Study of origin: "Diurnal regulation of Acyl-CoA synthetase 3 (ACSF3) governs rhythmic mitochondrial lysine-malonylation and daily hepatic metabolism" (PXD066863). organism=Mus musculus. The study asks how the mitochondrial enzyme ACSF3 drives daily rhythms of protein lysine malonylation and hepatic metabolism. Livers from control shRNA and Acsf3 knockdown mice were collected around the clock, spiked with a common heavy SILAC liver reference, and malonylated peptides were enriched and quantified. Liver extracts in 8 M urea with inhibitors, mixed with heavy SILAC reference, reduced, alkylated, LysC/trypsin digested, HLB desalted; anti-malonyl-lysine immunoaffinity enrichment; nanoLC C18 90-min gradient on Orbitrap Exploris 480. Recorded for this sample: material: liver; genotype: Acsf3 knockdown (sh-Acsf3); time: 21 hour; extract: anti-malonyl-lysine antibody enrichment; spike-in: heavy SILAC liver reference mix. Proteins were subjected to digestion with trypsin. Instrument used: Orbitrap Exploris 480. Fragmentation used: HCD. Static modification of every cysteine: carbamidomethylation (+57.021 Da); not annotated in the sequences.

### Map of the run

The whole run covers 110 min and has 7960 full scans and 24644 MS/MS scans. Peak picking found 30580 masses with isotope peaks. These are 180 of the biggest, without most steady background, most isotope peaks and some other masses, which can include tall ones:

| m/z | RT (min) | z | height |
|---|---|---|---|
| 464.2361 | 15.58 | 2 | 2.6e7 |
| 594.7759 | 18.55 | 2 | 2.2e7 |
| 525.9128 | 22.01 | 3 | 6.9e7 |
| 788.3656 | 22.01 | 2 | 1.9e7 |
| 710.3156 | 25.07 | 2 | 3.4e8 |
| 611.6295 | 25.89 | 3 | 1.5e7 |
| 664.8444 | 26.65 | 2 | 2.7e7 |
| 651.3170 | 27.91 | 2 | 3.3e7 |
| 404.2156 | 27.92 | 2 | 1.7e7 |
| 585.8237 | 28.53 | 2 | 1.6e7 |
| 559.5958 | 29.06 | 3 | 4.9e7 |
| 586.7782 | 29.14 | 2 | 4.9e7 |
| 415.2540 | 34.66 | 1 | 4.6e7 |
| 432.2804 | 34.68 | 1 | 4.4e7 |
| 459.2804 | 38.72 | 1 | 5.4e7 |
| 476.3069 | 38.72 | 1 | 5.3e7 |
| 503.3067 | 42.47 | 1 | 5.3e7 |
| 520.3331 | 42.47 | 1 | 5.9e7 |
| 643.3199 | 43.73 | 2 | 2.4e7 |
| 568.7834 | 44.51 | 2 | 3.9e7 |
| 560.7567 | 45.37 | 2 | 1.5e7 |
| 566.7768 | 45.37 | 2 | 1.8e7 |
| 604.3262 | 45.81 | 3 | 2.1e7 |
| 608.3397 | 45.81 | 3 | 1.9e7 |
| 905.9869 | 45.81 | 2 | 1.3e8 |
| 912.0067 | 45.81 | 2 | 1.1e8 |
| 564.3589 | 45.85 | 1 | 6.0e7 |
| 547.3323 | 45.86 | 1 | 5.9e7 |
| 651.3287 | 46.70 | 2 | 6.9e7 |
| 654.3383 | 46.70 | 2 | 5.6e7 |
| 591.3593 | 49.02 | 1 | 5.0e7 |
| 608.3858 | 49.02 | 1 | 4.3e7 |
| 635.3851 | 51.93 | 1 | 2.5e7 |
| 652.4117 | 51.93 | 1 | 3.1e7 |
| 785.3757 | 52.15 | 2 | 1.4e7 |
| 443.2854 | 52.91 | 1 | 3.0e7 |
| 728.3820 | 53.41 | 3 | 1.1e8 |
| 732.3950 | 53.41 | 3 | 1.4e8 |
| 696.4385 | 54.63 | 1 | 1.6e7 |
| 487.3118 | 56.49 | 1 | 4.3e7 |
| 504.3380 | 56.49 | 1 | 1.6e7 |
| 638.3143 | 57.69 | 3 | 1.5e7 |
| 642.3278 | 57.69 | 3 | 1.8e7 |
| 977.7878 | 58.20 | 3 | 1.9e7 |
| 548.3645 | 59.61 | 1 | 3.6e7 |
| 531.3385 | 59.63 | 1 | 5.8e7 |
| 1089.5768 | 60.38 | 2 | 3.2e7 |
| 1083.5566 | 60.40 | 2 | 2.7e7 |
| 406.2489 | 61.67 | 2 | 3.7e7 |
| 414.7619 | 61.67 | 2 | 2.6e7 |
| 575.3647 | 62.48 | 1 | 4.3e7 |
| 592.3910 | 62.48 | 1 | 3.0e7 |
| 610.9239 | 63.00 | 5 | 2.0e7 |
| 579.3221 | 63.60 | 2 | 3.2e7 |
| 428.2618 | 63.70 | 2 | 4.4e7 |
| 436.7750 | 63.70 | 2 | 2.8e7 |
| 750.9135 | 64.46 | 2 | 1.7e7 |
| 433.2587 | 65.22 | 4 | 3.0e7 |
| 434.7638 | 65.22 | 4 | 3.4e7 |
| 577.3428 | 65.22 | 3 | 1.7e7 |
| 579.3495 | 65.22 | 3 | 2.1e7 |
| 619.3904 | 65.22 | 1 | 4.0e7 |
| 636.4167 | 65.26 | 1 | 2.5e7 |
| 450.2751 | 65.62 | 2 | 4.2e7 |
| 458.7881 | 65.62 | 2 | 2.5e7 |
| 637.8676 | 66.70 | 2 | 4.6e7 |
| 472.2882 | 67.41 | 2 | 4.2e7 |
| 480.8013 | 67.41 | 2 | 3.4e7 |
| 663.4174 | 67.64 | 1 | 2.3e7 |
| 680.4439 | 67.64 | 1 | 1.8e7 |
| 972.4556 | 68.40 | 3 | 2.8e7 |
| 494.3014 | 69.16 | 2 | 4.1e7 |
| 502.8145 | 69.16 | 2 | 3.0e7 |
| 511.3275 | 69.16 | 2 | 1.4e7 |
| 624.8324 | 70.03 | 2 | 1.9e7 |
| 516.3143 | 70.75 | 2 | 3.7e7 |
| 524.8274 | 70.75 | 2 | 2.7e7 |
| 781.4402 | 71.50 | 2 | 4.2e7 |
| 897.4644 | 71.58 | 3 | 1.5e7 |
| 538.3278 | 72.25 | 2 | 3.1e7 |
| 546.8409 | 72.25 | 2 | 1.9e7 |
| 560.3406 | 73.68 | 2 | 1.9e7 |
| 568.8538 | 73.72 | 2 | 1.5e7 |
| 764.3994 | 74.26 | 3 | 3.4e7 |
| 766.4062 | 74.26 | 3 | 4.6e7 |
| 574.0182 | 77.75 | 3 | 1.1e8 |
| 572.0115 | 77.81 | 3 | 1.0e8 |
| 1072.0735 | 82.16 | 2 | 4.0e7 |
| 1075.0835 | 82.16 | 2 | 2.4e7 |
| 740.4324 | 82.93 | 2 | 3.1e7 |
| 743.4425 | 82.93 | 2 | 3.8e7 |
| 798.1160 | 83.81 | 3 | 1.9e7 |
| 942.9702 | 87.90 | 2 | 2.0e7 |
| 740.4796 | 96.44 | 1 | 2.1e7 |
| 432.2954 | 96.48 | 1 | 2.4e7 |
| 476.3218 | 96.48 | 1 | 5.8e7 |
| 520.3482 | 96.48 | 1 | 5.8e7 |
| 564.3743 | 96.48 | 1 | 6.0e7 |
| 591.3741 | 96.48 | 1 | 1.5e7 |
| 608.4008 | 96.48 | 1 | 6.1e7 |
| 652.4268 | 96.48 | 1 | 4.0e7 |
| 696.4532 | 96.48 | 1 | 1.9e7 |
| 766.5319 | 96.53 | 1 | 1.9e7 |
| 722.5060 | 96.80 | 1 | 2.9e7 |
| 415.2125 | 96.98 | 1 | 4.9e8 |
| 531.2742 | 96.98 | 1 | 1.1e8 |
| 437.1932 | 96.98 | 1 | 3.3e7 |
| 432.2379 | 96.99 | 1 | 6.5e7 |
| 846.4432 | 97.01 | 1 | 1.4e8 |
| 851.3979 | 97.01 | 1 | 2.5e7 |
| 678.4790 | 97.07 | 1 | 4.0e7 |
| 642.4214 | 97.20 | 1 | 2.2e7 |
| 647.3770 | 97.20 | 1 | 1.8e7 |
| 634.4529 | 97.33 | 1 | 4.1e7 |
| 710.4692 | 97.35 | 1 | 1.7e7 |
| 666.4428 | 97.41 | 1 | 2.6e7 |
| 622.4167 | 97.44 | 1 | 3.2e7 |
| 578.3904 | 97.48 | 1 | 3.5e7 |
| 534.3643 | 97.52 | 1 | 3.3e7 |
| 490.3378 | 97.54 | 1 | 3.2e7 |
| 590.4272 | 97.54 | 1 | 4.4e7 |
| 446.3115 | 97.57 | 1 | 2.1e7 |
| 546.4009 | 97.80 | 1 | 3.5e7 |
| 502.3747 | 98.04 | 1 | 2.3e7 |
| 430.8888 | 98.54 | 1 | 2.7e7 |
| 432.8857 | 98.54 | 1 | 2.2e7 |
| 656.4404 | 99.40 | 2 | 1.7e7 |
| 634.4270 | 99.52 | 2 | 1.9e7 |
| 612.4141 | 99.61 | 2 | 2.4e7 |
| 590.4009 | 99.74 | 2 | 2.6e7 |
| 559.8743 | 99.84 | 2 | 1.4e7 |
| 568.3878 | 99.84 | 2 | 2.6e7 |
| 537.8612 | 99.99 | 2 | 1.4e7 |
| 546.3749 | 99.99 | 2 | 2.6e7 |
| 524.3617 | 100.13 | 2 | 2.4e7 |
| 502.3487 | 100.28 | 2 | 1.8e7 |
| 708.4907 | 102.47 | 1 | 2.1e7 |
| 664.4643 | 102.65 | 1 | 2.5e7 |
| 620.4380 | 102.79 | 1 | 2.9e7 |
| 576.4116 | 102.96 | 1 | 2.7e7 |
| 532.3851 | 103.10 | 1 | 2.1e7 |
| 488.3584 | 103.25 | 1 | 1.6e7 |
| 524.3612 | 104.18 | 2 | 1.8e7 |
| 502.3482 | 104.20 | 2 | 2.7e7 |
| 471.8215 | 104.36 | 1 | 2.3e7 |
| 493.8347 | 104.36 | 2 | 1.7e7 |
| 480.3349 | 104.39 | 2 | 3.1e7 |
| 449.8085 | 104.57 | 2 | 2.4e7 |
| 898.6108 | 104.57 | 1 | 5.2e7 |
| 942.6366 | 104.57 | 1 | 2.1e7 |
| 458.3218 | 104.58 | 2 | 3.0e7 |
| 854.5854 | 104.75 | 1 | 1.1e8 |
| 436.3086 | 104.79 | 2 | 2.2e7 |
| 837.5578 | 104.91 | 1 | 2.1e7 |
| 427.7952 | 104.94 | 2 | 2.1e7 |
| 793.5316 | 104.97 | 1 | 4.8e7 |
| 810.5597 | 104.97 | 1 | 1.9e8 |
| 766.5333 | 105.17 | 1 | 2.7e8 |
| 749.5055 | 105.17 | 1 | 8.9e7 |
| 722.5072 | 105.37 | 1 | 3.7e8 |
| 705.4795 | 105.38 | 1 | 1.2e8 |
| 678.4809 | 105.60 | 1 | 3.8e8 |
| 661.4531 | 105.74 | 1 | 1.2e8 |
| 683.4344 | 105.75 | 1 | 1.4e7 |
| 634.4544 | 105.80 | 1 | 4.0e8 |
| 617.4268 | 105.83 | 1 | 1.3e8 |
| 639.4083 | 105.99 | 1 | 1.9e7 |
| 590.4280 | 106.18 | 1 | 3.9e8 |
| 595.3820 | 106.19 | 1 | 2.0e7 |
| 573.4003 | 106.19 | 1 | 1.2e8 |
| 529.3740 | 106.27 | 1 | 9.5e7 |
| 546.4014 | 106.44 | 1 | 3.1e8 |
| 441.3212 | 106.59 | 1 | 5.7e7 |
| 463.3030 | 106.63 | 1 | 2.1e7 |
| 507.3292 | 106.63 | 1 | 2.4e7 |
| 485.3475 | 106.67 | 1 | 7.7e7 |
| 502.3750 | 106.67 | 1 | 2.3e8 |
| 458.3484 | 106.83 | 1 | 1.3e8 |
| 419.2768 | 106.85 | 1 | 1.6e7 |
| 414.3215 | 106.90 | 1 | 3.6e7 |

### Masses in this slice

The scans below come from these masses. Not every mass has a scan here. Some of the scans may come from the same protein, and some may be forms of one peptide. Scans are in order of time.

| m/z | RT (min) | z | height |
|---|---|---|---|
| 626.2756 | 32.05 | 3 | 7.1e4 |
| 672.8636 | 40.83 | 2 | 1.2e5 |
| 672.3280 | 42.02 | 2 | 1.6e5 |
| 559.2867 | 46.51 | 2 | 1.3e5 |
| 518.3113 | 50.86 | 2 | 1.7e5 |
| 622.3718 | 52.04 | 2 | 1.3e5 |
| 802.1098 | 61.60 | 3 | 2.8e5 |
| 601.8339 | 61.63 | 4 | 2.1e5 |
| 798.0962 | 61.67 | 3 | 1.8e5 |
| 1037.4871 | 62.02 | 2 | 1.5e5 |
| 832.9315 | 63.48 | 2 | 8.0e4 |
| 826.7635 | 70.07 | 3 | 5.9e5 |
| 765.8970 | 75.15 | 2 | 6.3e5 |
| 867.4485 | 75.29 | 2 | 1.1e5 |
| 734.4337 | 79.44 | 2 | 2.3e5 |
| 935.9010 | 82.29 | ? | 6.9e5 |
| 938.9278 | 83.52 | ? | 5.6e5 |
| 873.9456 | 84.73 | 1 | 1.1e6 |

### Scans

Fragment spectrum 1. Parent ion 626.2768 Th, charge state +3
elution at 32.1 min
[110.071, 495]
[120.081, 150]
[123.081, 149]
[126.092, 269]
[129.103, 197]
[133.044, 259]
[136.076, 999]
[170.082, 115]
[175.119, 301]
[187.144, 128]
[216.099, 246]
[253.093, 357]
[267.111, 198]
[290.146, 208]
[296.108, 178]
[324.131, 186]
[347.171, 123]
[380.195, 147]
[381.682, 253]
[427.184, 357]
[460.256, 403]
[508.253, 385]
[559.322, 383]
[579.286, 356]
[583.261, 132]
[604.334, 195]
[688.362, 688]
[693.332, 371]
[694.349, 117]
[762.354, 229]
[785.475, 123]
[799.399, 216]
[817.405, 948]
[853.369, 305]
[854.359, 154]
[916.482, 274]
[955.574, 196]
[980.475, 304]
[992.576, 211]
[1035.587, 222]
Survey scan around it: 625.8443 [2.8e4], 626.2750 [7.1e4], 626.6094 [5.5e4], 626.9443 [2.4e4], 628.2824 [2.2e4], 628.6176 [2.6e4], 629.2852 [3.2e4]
Putative peptide: HELQANCYEEVK(+86.00)DR (0.99)
Source protein: Cofilin-1 (Cfl1, P18760)
Fragment matches: 110.07 -> imm. H, 133.04 -> imm. C(cam), 136.08 -> imm. Y, 175.12 -> y1, 267.11 -> b2, 290.15 -> y2, 347.17 -> b6^2, 380.20 -> b3, 427.18 -> b7^2, 508.25 -> b4, 579.29 -> b5, 693.33 -> b6, 853.37 -> b7

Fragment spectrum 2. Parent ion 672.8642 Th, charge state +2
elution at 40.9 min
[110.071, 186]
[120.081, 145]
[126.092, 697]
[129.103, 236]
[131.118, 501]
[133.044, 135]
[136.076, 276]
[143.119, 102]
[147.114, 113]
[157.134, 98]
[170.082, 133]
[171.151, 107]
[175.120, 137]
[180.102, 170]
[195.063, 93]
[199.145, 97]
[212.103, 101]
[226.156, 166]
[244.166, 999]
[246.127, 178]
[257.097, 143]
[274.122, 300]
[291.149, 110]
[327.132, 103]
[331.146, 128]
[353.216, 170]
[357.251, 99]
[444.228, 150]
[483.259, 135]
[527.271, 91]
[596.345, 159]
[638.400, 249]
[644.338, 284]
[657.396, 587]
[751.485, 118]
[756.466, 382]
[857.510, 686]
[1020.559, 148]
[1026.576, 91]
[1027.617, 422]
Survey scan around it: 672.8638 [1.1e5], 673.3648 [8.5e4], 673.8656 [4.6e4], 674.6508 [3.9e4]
Putative peptide: LCK(+86.00)TVGATALPK (0.99)
Source protein: T-complex protein 1 subunit theta (Cct8, P42932)
Fragment matches: 129.10 -> y1-H2O, 133.04 -> imm. C(cam), 147.11 -> y1, 226.16 -> y2-H2O, 244.17 -> y2, 246.13 -> a2, 274.12 -> b2, 357.25 -> y3, 657.40 -> y7, 756.47 -> y8, 857.51 -> y9

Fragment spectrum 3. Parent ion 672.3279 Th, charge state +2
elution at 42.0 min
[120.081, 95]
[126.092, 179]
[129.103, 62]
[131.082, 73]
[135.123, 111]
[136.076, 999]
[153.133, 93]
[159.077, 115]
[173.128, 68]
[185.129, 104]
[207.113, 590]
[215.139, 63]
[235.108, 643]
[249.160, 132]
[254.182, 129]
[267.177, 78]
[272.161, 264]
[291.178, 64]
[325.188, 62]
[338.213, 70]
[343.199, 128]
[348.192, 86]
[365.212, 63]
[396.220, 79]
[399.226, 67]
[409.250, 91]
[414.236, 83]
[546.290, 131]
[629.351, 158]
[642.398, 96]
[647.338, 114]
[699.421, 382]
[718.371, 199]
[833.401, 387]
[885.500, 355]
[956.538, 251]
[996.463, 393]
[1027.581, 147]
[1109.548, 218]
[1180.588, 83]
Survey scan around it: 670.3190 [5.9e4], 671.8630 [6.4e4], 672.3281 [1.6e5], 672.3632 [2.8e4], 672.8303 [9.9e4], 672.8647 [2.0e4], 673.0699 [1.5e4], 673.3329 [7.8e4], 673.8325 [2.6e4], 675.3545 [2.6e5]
Putative peptide: YALYDATYETK(+6.02) (0.99)
Source protein: Cofilin-1 (Cfl1, P18760) (or a close relative)
Fragment matches: 135.12 -> y1-H2O, 136.08 -> imm. Y, 153.13 -> y1, 185.13 -> AL internal, 207.11 -> a2, 235.11 -> b2, 254.18 -> y2, 348.19 -> b3, 365.21 -> y3-H2O, 546.29 -> y4, 647.34 -> y5, 718.37 -> y6, 833.40 -> y7, 996.46 -> y8, 1109.55 -> y9, 1180.59 -> y10

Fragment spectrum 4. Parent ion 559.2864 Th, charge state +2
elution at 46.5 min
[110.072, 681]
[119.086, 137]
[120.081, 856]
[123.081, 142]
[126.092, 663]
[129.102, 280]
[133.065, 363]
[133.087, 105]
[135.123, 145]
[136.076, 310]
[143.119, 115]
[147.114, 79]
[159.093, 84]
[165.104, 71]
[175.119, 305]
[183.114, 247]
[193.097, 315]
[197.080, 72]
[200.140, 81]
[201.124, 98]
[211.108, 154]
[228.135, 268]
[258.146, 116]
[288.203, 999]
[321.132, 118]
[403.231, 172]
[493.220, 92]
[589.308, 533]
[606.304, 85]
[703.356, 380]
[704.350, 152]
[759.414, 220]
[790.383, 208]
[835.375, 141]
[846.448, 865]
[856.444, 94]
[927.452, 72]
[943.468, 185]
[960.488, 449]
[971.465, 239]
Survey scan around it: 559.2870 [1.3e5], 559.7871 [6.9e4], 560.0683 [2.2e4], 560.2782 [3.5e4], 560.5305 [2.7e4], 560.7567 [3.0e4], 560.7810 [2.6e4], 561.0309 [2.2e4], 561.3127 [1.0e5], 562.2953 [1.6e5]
Putative peptide: LNSK(+86.00)WDLR (0.99)
Source protein: T-complex protein 1 subunit theta (Cct8, P42932)
Fragment matches: 159.09 -> imm. W, 175.12 -> y1, 200.14 -> a2, 211.11 -> b2-NH3, 228.14 -> b2, 288.20 -> y2, 403.23 -> y3, 589.31 -> y4

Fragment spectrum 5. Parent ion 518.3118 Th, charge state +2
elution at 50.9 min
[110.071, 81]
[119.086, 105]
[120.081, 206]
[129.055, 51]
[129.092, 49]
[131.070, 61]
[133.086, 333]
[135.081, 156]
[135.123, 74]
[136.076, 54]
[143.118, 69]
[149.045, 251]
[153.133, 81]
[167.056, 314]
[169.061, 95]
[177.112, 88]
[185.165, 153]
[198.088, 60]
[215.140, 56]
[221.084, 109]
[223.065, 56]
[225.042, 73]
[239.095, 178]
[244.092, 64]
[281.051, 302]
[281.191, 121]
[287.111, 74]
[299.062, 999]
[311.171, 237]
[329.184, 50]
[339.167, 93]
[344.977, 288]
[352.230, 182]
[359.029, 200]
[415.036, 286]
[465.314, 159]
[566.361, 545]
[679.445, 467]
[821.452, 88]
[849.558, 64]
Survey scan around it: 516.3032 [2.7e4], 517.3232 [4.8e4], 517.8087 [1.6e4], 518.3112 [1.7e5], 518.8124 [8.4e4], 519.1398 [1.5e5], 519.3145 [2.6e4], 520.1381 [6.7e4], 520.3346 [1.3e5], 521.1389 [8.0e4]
Putative peptide: EGGLLTLAGAK(+6.02) (0.99)
Source protein: Dihydropteridine reductase (Qdpr, Q8BVI4)
Fragment matches: 135.12 -> y1-H2O, 153.13 -> y1, 169.06 -> b2-H2O, 244.09 -> b3, 281.19 -> y3, 339.17 -> b4-H2O, 352.23 -> y4, 465.31 -> y5, 566.36 -> y6, 679.45 -> y7, 849.56 -> y9

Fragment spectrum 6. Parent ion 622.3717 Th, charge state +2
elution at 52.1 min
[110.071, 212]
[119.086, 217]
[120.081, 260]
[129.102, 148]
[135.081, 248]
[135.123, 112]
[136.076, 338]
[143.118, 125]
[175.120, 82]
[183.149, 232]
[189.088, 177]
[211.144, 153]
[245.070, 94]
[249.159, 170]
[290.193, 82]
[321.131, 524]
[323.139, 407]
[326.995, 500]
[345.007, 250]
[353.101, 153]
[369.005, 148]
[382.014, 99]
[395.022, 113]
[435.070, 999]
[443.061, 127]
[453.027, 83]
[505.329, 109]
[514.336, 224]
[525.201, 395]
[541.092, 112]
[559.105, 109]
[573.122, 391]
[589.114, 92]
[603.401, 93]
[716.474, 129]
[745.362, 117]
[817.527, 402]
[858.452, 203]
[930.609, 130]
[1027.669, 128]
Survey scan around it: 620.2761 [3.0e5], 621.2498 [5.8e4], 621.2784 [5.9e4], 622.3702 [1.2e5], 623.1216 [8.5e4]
Putative peptide: DTPLTLTVLHK(+6.02) (0.99)
Source protein: Corticosteroid-binding globulin (Serpina6, Q06770)
Fragment matches: 110.07 -> imm. H, 135.12 -> y1-H2O, 189.09 -> a2, 290.19 -> y2, 505.33 -> y9-H2O^2, 514.34 -> y9^2, 603.40 -> y5, 716.47 -> y6, 817.53 -> y7, 930.61 -> y8, 1027.67 -> y9

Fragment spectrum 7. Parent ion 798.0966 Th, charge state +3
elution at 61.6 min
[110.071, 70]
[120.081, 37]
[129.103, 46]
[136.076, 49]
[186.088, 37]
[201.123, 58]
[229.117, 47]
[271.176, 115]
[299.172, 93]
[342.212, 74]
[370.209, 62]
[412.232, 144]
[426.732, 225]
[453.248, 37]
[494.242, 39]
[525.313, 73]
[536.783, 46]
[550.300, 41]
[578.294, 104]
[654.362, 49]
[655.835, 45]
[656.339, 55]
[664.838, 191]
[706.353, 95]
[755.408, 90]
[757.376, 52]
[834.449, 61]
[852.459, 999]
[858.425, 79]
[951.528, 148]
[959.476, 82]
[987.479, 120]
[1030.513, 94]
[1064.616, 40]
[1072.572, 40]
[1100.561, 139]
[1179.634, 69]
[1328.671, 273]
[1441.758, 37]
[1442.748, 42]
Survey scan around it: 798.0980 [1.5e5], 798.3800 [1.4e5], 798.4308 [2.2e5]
Putative peptide: AGGLATTGDKDILDIVPTEIHQK (0.99)
Source protein: Fructose-1,6-bisphosphatase 1 (Fbp1, Q9QXD6)
Fragment matches: 110.07 -> imm. H, 129.10 -> y1-H2O, 186.09 -> b3, 201.12 -> DI-CO internal, 229.12 -> DI internal, 271.18 -> a4, 299.17 -> b4, 342.21 -> a5, 370.21 -> b5, 412.23 -> y3, 426.73 -> y7^2, 453.25 -> b6-H2O, 494.24 -> b11^2, 525.31 -> y4, 578.29 -> PTEIH internal, 654.36 -> y5, 655.84 -> b14-H2O^2, 656.34 -> b14-H2O^2+i, 664.84 -> b14^2, 706.35 -> PTEIHQ internal, 755.41 -> y6, 834.45 -> y7-H2O, 852.46 -> y7, 951.53 -> y8, 959.48 -> a11, 987.48 -> b11, 1064.62 -> y9, 1072.57 -> a12, 1100.56 -> b12, 1179.63 -> y10, 1328.67 -> b14, 1441.76 -> b15

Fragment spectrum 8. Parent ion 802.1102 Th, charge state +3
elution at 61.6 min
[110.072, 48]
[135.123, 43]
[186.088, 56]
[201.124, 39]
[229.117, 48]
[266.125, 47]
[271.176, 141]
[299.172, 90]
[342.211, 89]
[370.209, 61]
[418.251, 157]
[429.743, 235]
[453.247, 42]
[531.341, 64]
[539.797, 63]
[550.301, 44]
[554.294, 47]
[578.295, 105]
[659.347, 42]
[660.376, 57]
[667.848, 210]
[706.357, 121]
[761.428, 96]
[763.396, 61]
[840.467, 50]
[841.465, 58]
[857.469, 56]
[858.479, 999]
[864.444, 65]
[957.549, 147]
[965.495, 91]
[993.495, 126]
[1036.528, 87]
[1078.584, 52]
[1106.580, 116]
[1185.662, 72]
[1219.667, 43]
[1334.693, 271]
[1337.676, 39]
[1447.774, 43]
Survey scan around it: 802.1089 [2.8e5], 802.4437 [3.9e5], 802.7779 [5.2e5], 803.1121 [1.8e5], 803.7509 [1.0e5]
Against scan 7, the neutral mass is about 12.04 Da heavier. Recurring here: scan 7's b3, b4 and b5.
Putative peptide: AGGLATTGDK(+6.02)DILDIVPTEIHQK(+6.02) (0.99)
Source protein: Fructose-1,6-bisphosphatase 1 (Fbp1, Q9QXD6)
Fragment matches: 110.07 -> imm. H, 135.12 -> y1-H2O, 186.09 -> b3, 201.12 -> DI-CO internal, 229.12 -> DI internal, 266.13 -> HQ internal, 271.18 -> a4, 299.17 -> b4, 342.21 -> a5, 370.21 -> b5, 418.25 -> y3, 429.74 -> y7^2, 453.25 -> b6-H2O, 531.34 -> y4, 554.29 -> b7-H2O, 578.30 -> PTEIH internal, 660.38 -> y5, 667.85 -> b14^2, 706.36 -> PTEIHQ internal, 761.43 -> y6, 840.47 -> y7-H2O, 858.48 -> y7, 957.55 -> y8, 965.50 -> a11, 993.50 -> b11, 1078.58 -> a12, 1106.58 -> b12, 1185.66 -> y10, 1219.67 -> b13, 1334.69 -> b14, 1447.77 -> b15

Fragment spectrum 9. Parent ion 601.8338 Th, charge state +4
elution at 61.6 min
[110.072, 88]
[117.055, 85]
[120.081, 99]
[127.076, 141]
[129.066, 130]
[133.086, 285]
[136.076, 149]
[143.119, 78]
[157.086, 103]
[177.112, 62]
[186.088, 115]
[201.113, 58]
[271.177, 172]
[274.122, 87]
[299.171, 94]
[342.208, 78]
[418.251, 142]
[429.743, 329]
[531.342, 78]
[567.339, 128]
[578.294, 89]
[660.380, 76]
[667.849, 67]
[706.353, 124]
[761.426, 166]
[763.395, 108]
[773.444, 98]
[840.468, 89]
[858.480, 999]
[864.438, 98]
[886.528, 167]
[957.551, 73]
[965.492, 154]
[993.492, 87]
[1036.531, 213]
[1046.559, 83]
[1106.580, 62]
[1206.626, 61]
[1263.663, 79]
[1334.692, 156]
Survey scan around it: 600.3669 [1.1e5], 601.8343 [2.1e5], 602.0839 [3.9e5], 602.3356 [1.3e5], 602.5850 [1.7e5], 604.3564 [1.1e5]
The same neutral mass as scan 8, in a different charge state and at about the same time. The peaks in common include scan 8's b14, b14^2, y3, y5, y6, y7, y7^2 and y8.
Putative peptide: AGGLATTGDK(+6.02)DILDIVPTEIHQK(+6.02) (0.99)
Source protein: Fructose-1,6-bisphosphatase 1 (Fbp1, Q9QXD6)
Fragment matches: 110.07 -> imm. H, 129.07 -> b2, 186.09 -> b3, 201.11 -> y3-NH3^2, 271.18 -> a4, 299.17 -> b4, 418.25 -> y3, 429.74 -> y7^2, 578.29 -> PTEIH internal, 660.38 -> y5, 667.85 -> b14^2, 706.35 -> PTEIHQ internal, 761.43 -> y6, 840.47 -> y7-H2O, 858.48 -> y7, 957.55 -> y8, 993.49 -> b11, 1106.58 -> b12, 1334.69 -> b14

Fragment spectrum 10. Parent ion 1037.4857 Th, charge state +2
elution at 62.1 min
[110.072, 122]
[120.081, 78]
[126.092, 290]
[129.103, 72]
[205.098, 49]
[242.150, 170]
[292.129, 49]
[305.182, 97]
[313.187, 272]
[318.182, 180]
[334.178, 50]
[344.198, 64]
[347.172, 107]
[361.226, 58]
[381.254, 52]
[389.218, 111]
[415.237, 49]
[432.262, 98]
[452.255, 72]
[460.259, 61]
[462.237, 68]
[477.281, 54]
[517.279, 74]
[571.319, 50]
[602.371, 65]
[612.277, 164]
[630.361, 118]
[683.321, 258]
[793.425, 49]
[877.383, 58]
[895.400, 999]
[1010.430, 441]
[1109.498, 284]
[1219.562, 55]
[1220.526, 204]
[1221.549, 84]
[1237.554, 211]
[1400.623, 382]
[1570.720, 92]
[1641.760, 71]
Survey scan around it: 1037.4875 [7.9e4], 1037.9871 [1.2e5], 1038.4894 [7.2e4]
Putative peptide: FGIAAK(+86.00)YQVDPDACFSAK (0.99)
Source protein: Non-selective voltage-gated ion channel VDAC1 (Vdac1, Q60932)
Fragment matches: 120.08 -> imm. F, 129.10 -> y1-H2O, 205.10 -> b2, 242.15 -> GIA internal, 292.13 -> YQ internal, 305.18 -> y3, 313.19 -> GIAA internal, 318.18 -> b3, 361.23 -> a4, 389.22 -> b4, 432.26 -> a5, 452.26 -> y4, 460.26 -> b5, 612.28 -> y5, 683.32 -> y6, 877.38 -> y8-H2O, 895.40 -> y8, 1010.43 -> y9, 1109.50 -> y10, 1219.56 -> y11-H2O, 1220.53 -> y11-NH3, 1237.55 -> y11, 1400.62 -> y12

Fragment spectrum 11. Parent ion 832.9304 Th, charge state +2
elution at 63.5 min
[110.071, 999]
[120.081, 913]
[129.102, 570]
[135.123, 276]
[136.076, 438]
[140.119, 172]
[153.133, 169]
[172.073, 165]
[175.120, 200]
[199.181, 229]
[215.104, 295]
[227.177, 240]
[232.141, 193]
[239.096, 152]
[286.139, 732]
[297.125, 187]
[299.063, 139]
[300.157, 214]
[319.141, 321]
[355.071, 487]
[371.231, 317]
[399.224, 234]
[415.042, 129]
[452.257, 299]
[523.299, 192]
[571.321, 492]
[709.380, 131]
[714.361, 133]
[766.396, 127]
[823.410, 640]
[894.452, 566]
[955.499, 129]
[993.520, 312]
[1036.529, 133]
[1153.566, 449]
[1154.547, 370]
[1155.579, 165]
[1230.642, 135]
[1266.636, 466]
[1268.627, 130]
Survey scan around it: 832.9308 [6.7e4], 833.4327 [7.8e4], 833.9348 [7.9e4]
Putative peptide: VDAILCVAGGWAGGNAK(+6.02) (0.99)
Source protein: Dihydropteridine reductase (Qdpr, Q8BVI4)
Fragment matches: 135.12 -> y1-H2O, 153.13 -> y1, 215.10 -> b2, 286.14 -> b3, 300.16 -> DAI internal, 371.23 -> a4, 399.22 -> b4, 452.26 -> y5, 523.30 -> y6, 709.38 -> y7, 766.40 -> y8, 823.41 -> y9, 894.45 -> y10, 993.52 -> y11, 1153.57 -> y12, 1266.64 -> y13

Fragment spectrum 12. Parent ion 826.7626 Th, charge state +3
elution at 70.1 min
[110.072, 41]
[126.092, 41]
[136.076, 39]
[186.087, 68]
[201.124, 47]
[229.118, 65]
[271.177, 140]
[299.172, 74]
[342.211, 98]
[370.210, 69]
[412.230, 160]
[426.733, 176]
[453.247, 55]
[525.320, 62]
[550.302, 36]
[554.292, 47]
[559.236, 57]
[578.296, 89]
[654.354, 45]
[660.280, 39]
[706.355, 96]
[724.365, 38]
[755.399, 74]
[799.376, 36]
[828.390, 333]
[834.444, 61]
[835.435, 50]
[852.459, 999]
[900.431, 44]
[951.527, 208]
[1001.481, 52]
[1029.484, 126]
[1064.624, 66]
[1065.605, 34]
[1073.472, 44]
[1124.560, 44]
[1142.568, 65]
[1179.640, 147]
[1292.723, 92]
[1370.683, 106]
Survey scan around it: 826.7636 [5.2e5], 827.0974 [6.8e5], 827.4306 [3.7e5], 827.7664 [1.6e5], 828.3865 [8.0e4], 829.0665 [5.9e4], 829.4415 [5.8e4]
Against scan 7, the neutral mass is about 86.00 Da heavier. Shared peaks include scan 7's y3, y4, y5, y6, y7, y7^2, y8 and y10. Moved by the same mass: that scan's b11 to 1073.47.
Putative peptide: AGGLATTGDK(+86.00)DILDIVPTEIHQK (0.99)
Source protein: Fructose-1,6-bisphosphatase 1 (Fbp1, Q9QXD6)
Fragment matches: 110.07 -> imm. H, 186.09 -> b3, 201.12 -> DI-CO internal, 229.12 -> DI internal, 271.18 -> a4, 299.17 -> b4, 342.21 -> a5, 370.21 -> b5, 412.23 -> y3, 426.73 -> y7^2, 453.25 -> b6-H2O, 525.32 -> y4, 554.29 -> b7-H2O, 578.30 -> PTEIH internal, 654.35 -> y5, 706.36 -> PTEIHQ internal, 755.40 -> y6, 834.44 -> y7-H2O, 835.44 -> y7-NH3, 852.46 -> y7, 951.53 -> y8, 1073.47 -> b11, 1179.64 -> y10, 1292.72 -> y11

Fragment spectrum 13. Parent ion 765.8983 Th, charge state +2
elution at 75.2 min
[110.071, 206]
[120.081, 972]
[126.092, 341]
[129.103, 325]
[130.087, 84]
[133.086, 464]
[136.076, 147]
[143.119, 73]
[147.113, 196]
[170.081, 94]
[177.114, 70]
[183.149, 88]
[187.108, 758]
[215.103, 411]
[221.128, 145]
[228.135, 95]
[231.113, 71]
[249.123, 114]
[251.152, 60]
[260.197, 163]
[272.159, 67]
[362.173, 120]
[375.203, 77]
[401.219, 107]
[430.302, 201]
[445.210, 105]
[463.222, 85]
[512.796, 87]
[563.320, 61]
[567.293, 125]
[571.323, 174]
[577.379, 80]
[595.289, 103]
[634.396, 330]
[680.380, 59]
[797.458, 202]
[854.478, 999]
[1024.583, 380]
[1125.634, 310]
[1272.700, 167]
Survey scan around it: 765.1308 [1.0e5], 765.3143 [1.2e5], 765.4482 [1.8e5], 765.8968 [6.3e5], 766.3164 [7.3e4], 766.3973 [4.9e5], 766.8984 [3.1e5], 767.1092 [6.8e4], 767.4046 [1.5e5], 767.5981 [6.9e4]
Putative peptide: DVFTK(+86.00)GYGFGLIK (0.99)
Source protein: Non-selective voltage-gated ion channel VDAC1 (Vdac1, Q60932)
Fragment matches: 120.08 -> imm. F, 129.10 -> y1-H2O, 130.09 -> y1-NH3, 136.08 -> imm. Y, 147.11 -> y1, 187.11 -> a2, 215.10 -> b2, 221.13 -> FT-CO internal, 231.11 -> FT-H2O internal, 249.12 -> FT internal, 260.20 -> y2, 362.17 -> b3, 375.20 -> GFGL internal, 430.30 -> y4, 445.21 -> b4-H2O, 463.22 -> b4, 577.38 -> y5, 634.40 -> y6, 797.46 -> y7, 854.48 -> y8

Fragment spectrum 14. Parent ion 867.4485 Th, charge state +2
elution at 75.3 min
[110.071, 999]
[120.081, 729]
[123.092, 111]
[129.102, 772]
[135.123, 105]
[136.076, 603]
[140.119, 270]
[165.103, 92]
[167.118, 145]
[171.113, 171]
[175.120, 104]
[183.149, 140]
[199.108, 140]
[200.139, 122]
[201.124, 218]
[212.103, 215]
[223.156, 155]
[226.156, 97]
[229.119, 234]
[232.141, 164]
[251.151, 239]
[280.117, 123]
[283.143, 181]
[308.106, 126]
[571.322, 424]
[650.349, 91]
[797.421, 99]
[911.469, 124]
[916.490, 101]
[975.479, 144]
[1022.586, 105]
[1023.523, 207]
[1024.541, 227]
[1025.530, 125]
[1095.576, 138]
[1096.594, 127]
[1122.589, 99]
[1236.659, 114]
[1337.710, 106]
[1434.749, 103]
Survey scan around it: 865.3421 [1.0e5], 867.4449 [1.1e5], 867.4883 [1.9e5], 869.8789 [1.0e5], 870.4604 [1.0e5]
Putative peptide: DLAPTNVDFAFNLYK(+6.02) (0.85); something unlisted (0.15)
Source protein: Corticosteroid-binding globulin (Serpina6, Q06770)
Fragment matches: 120.08 -> imm. F, 135.12 -> y1-H2O, 136.08 -> imm. Y, 201.12 -> a2, 229.12 -> b2, 1023.52 -> y8, 1122.59 -> y9, 1236.66 -> y10, 1337.71 -> y11, 1434.75 -> y12

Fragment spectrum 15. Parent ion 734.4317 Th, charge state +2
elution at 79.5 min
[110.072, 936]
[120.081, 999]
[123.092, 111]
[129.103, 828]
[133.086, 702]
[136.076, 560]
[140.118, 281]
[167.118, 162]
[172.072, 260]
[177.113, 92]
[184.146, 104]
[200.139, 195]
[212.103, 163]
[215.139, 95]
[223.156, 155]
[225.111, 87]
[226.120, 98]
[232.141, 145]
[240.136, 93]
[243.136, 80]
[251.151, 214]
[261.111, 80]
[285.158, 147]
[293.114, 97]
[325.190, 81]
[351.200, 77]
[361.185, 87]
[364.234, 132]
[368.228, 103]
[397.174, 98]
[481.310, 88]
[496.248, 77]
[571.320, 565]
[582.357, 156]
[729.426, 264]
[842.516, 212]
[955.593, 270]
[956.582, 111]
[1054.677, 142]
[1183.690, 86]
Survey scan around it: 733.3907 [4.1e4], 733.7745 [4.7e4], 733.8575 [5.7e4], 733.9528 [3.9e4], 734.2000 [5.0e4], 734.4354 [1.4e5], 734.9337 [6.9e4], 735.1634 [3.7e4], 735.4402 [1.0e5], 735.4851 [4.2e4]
Putative peptide: GNLEVLLFTIQSK(+6.02) (0.99)
Source protein: Spectrin beta chain, non-erythrocytic 1 (Sptbn1, Q62261)
Fragment matches: 120.08 -> imm. F, 172.07 -> b2, 285.16 -> b3, 351.20 -> y3-NH3, 368.23 -> y3, 397.17 -> b4-NH3, 481.31 -> y4, 496.25 -> b5-NH3, 582.36 -> y5, 729.43 -> y6, 842.52 -> y7, 955.59 -> y8, 1054.68 -> y9, 1183.69 -> y10

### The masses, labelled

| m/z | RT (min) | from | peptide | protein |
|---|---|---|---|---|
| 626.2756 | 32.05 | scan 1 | HELQANCYEEVK(+86.00)DR | Cfl1 |
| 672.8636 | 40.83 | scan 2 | LCK(+86.00)TVGATALPK | Cct8 |
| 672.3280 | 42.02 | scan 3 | YALYDATYETK(+6.02) | Cfl1 (or a close relative) |
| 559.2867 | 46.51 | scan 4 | LNSK(+86.00)WDLR | Cct8 |
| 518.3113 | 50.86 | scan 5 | EGGLLTLAGAK(+6.02) | Qdpr |
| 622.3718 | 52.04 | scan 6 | DTPLTLTVLHK(+6.02) | Serpina6 |
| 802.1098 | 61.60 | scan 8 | AGGLATTGDK(+6.02)DILDIVPTEIHQK(+6.02) | Fbp1 |
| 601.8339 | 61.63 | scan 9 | AGGLATTGDK(+6.02)DILDIVPTEIHQK(+6.02) | Fbp1 |
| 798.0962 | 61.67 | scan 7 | AGGLATTGDKDILDIVPTEIHQK | Fbp1 |
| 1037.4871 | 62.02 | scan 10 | FGIAAK(+86.00)YQVDPDACFSAK | Vdac1 |
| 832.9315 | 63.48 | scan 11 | VDAILCVAGGWAGGNAK(+6.02) | Qdpr |
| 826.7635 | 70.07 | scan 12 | AGGLATTGDK(+86.00)DILDIVPTEIHQK | Fbp1 |
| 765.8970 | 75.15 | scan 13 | DVFTK(+86.00)GYGFGLIK | Vdac1 |
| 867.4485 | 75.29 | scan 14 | DLAPTNVDFAFNLYK(+6.02) | Serpina6 |
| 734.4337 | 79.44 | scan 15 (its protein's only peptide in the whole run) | GNLEVLLFTIQSK(+6.02) | Sptbn1 (rests on one peptide) |
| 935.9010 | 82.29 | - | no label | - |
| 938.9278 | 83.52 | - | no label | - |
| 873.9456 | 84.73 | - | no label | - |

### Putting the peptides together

- Scans 1 and 3: 2 peptides of Cofilin-1 (Cfl1, P18760). These scans cover residues 82-92 and 133-146 of its 166 residues. 1 of the peptides could also come from a close relative.
- Scans 2 and 4: 2 peptides of T-complex protein 1 subunit theta (Cct8, P42932). These scans cover residues 315-322 and 324-335 of its 548 residues.
- Scans 5 and 11: 2 peptides of Dihydropteridine reductase (Qdpr, Q8BVI4). These scans cover residues 77-93 and 125-135 of its 241 residues.
- Scans 6 and 14: 2 peptides of Corticosteroid-binding globulin (Serpina6, Q06770). These scans cover residues 33-47 and 330-340 of its 397 residues.
- Scans 10 and 13: 2 peptides of Non-selective voltage-gated ion channel VDAC1 (Vdac1, Q60932). These scans cover residues 29-41 and 232-249 of its 296 residues.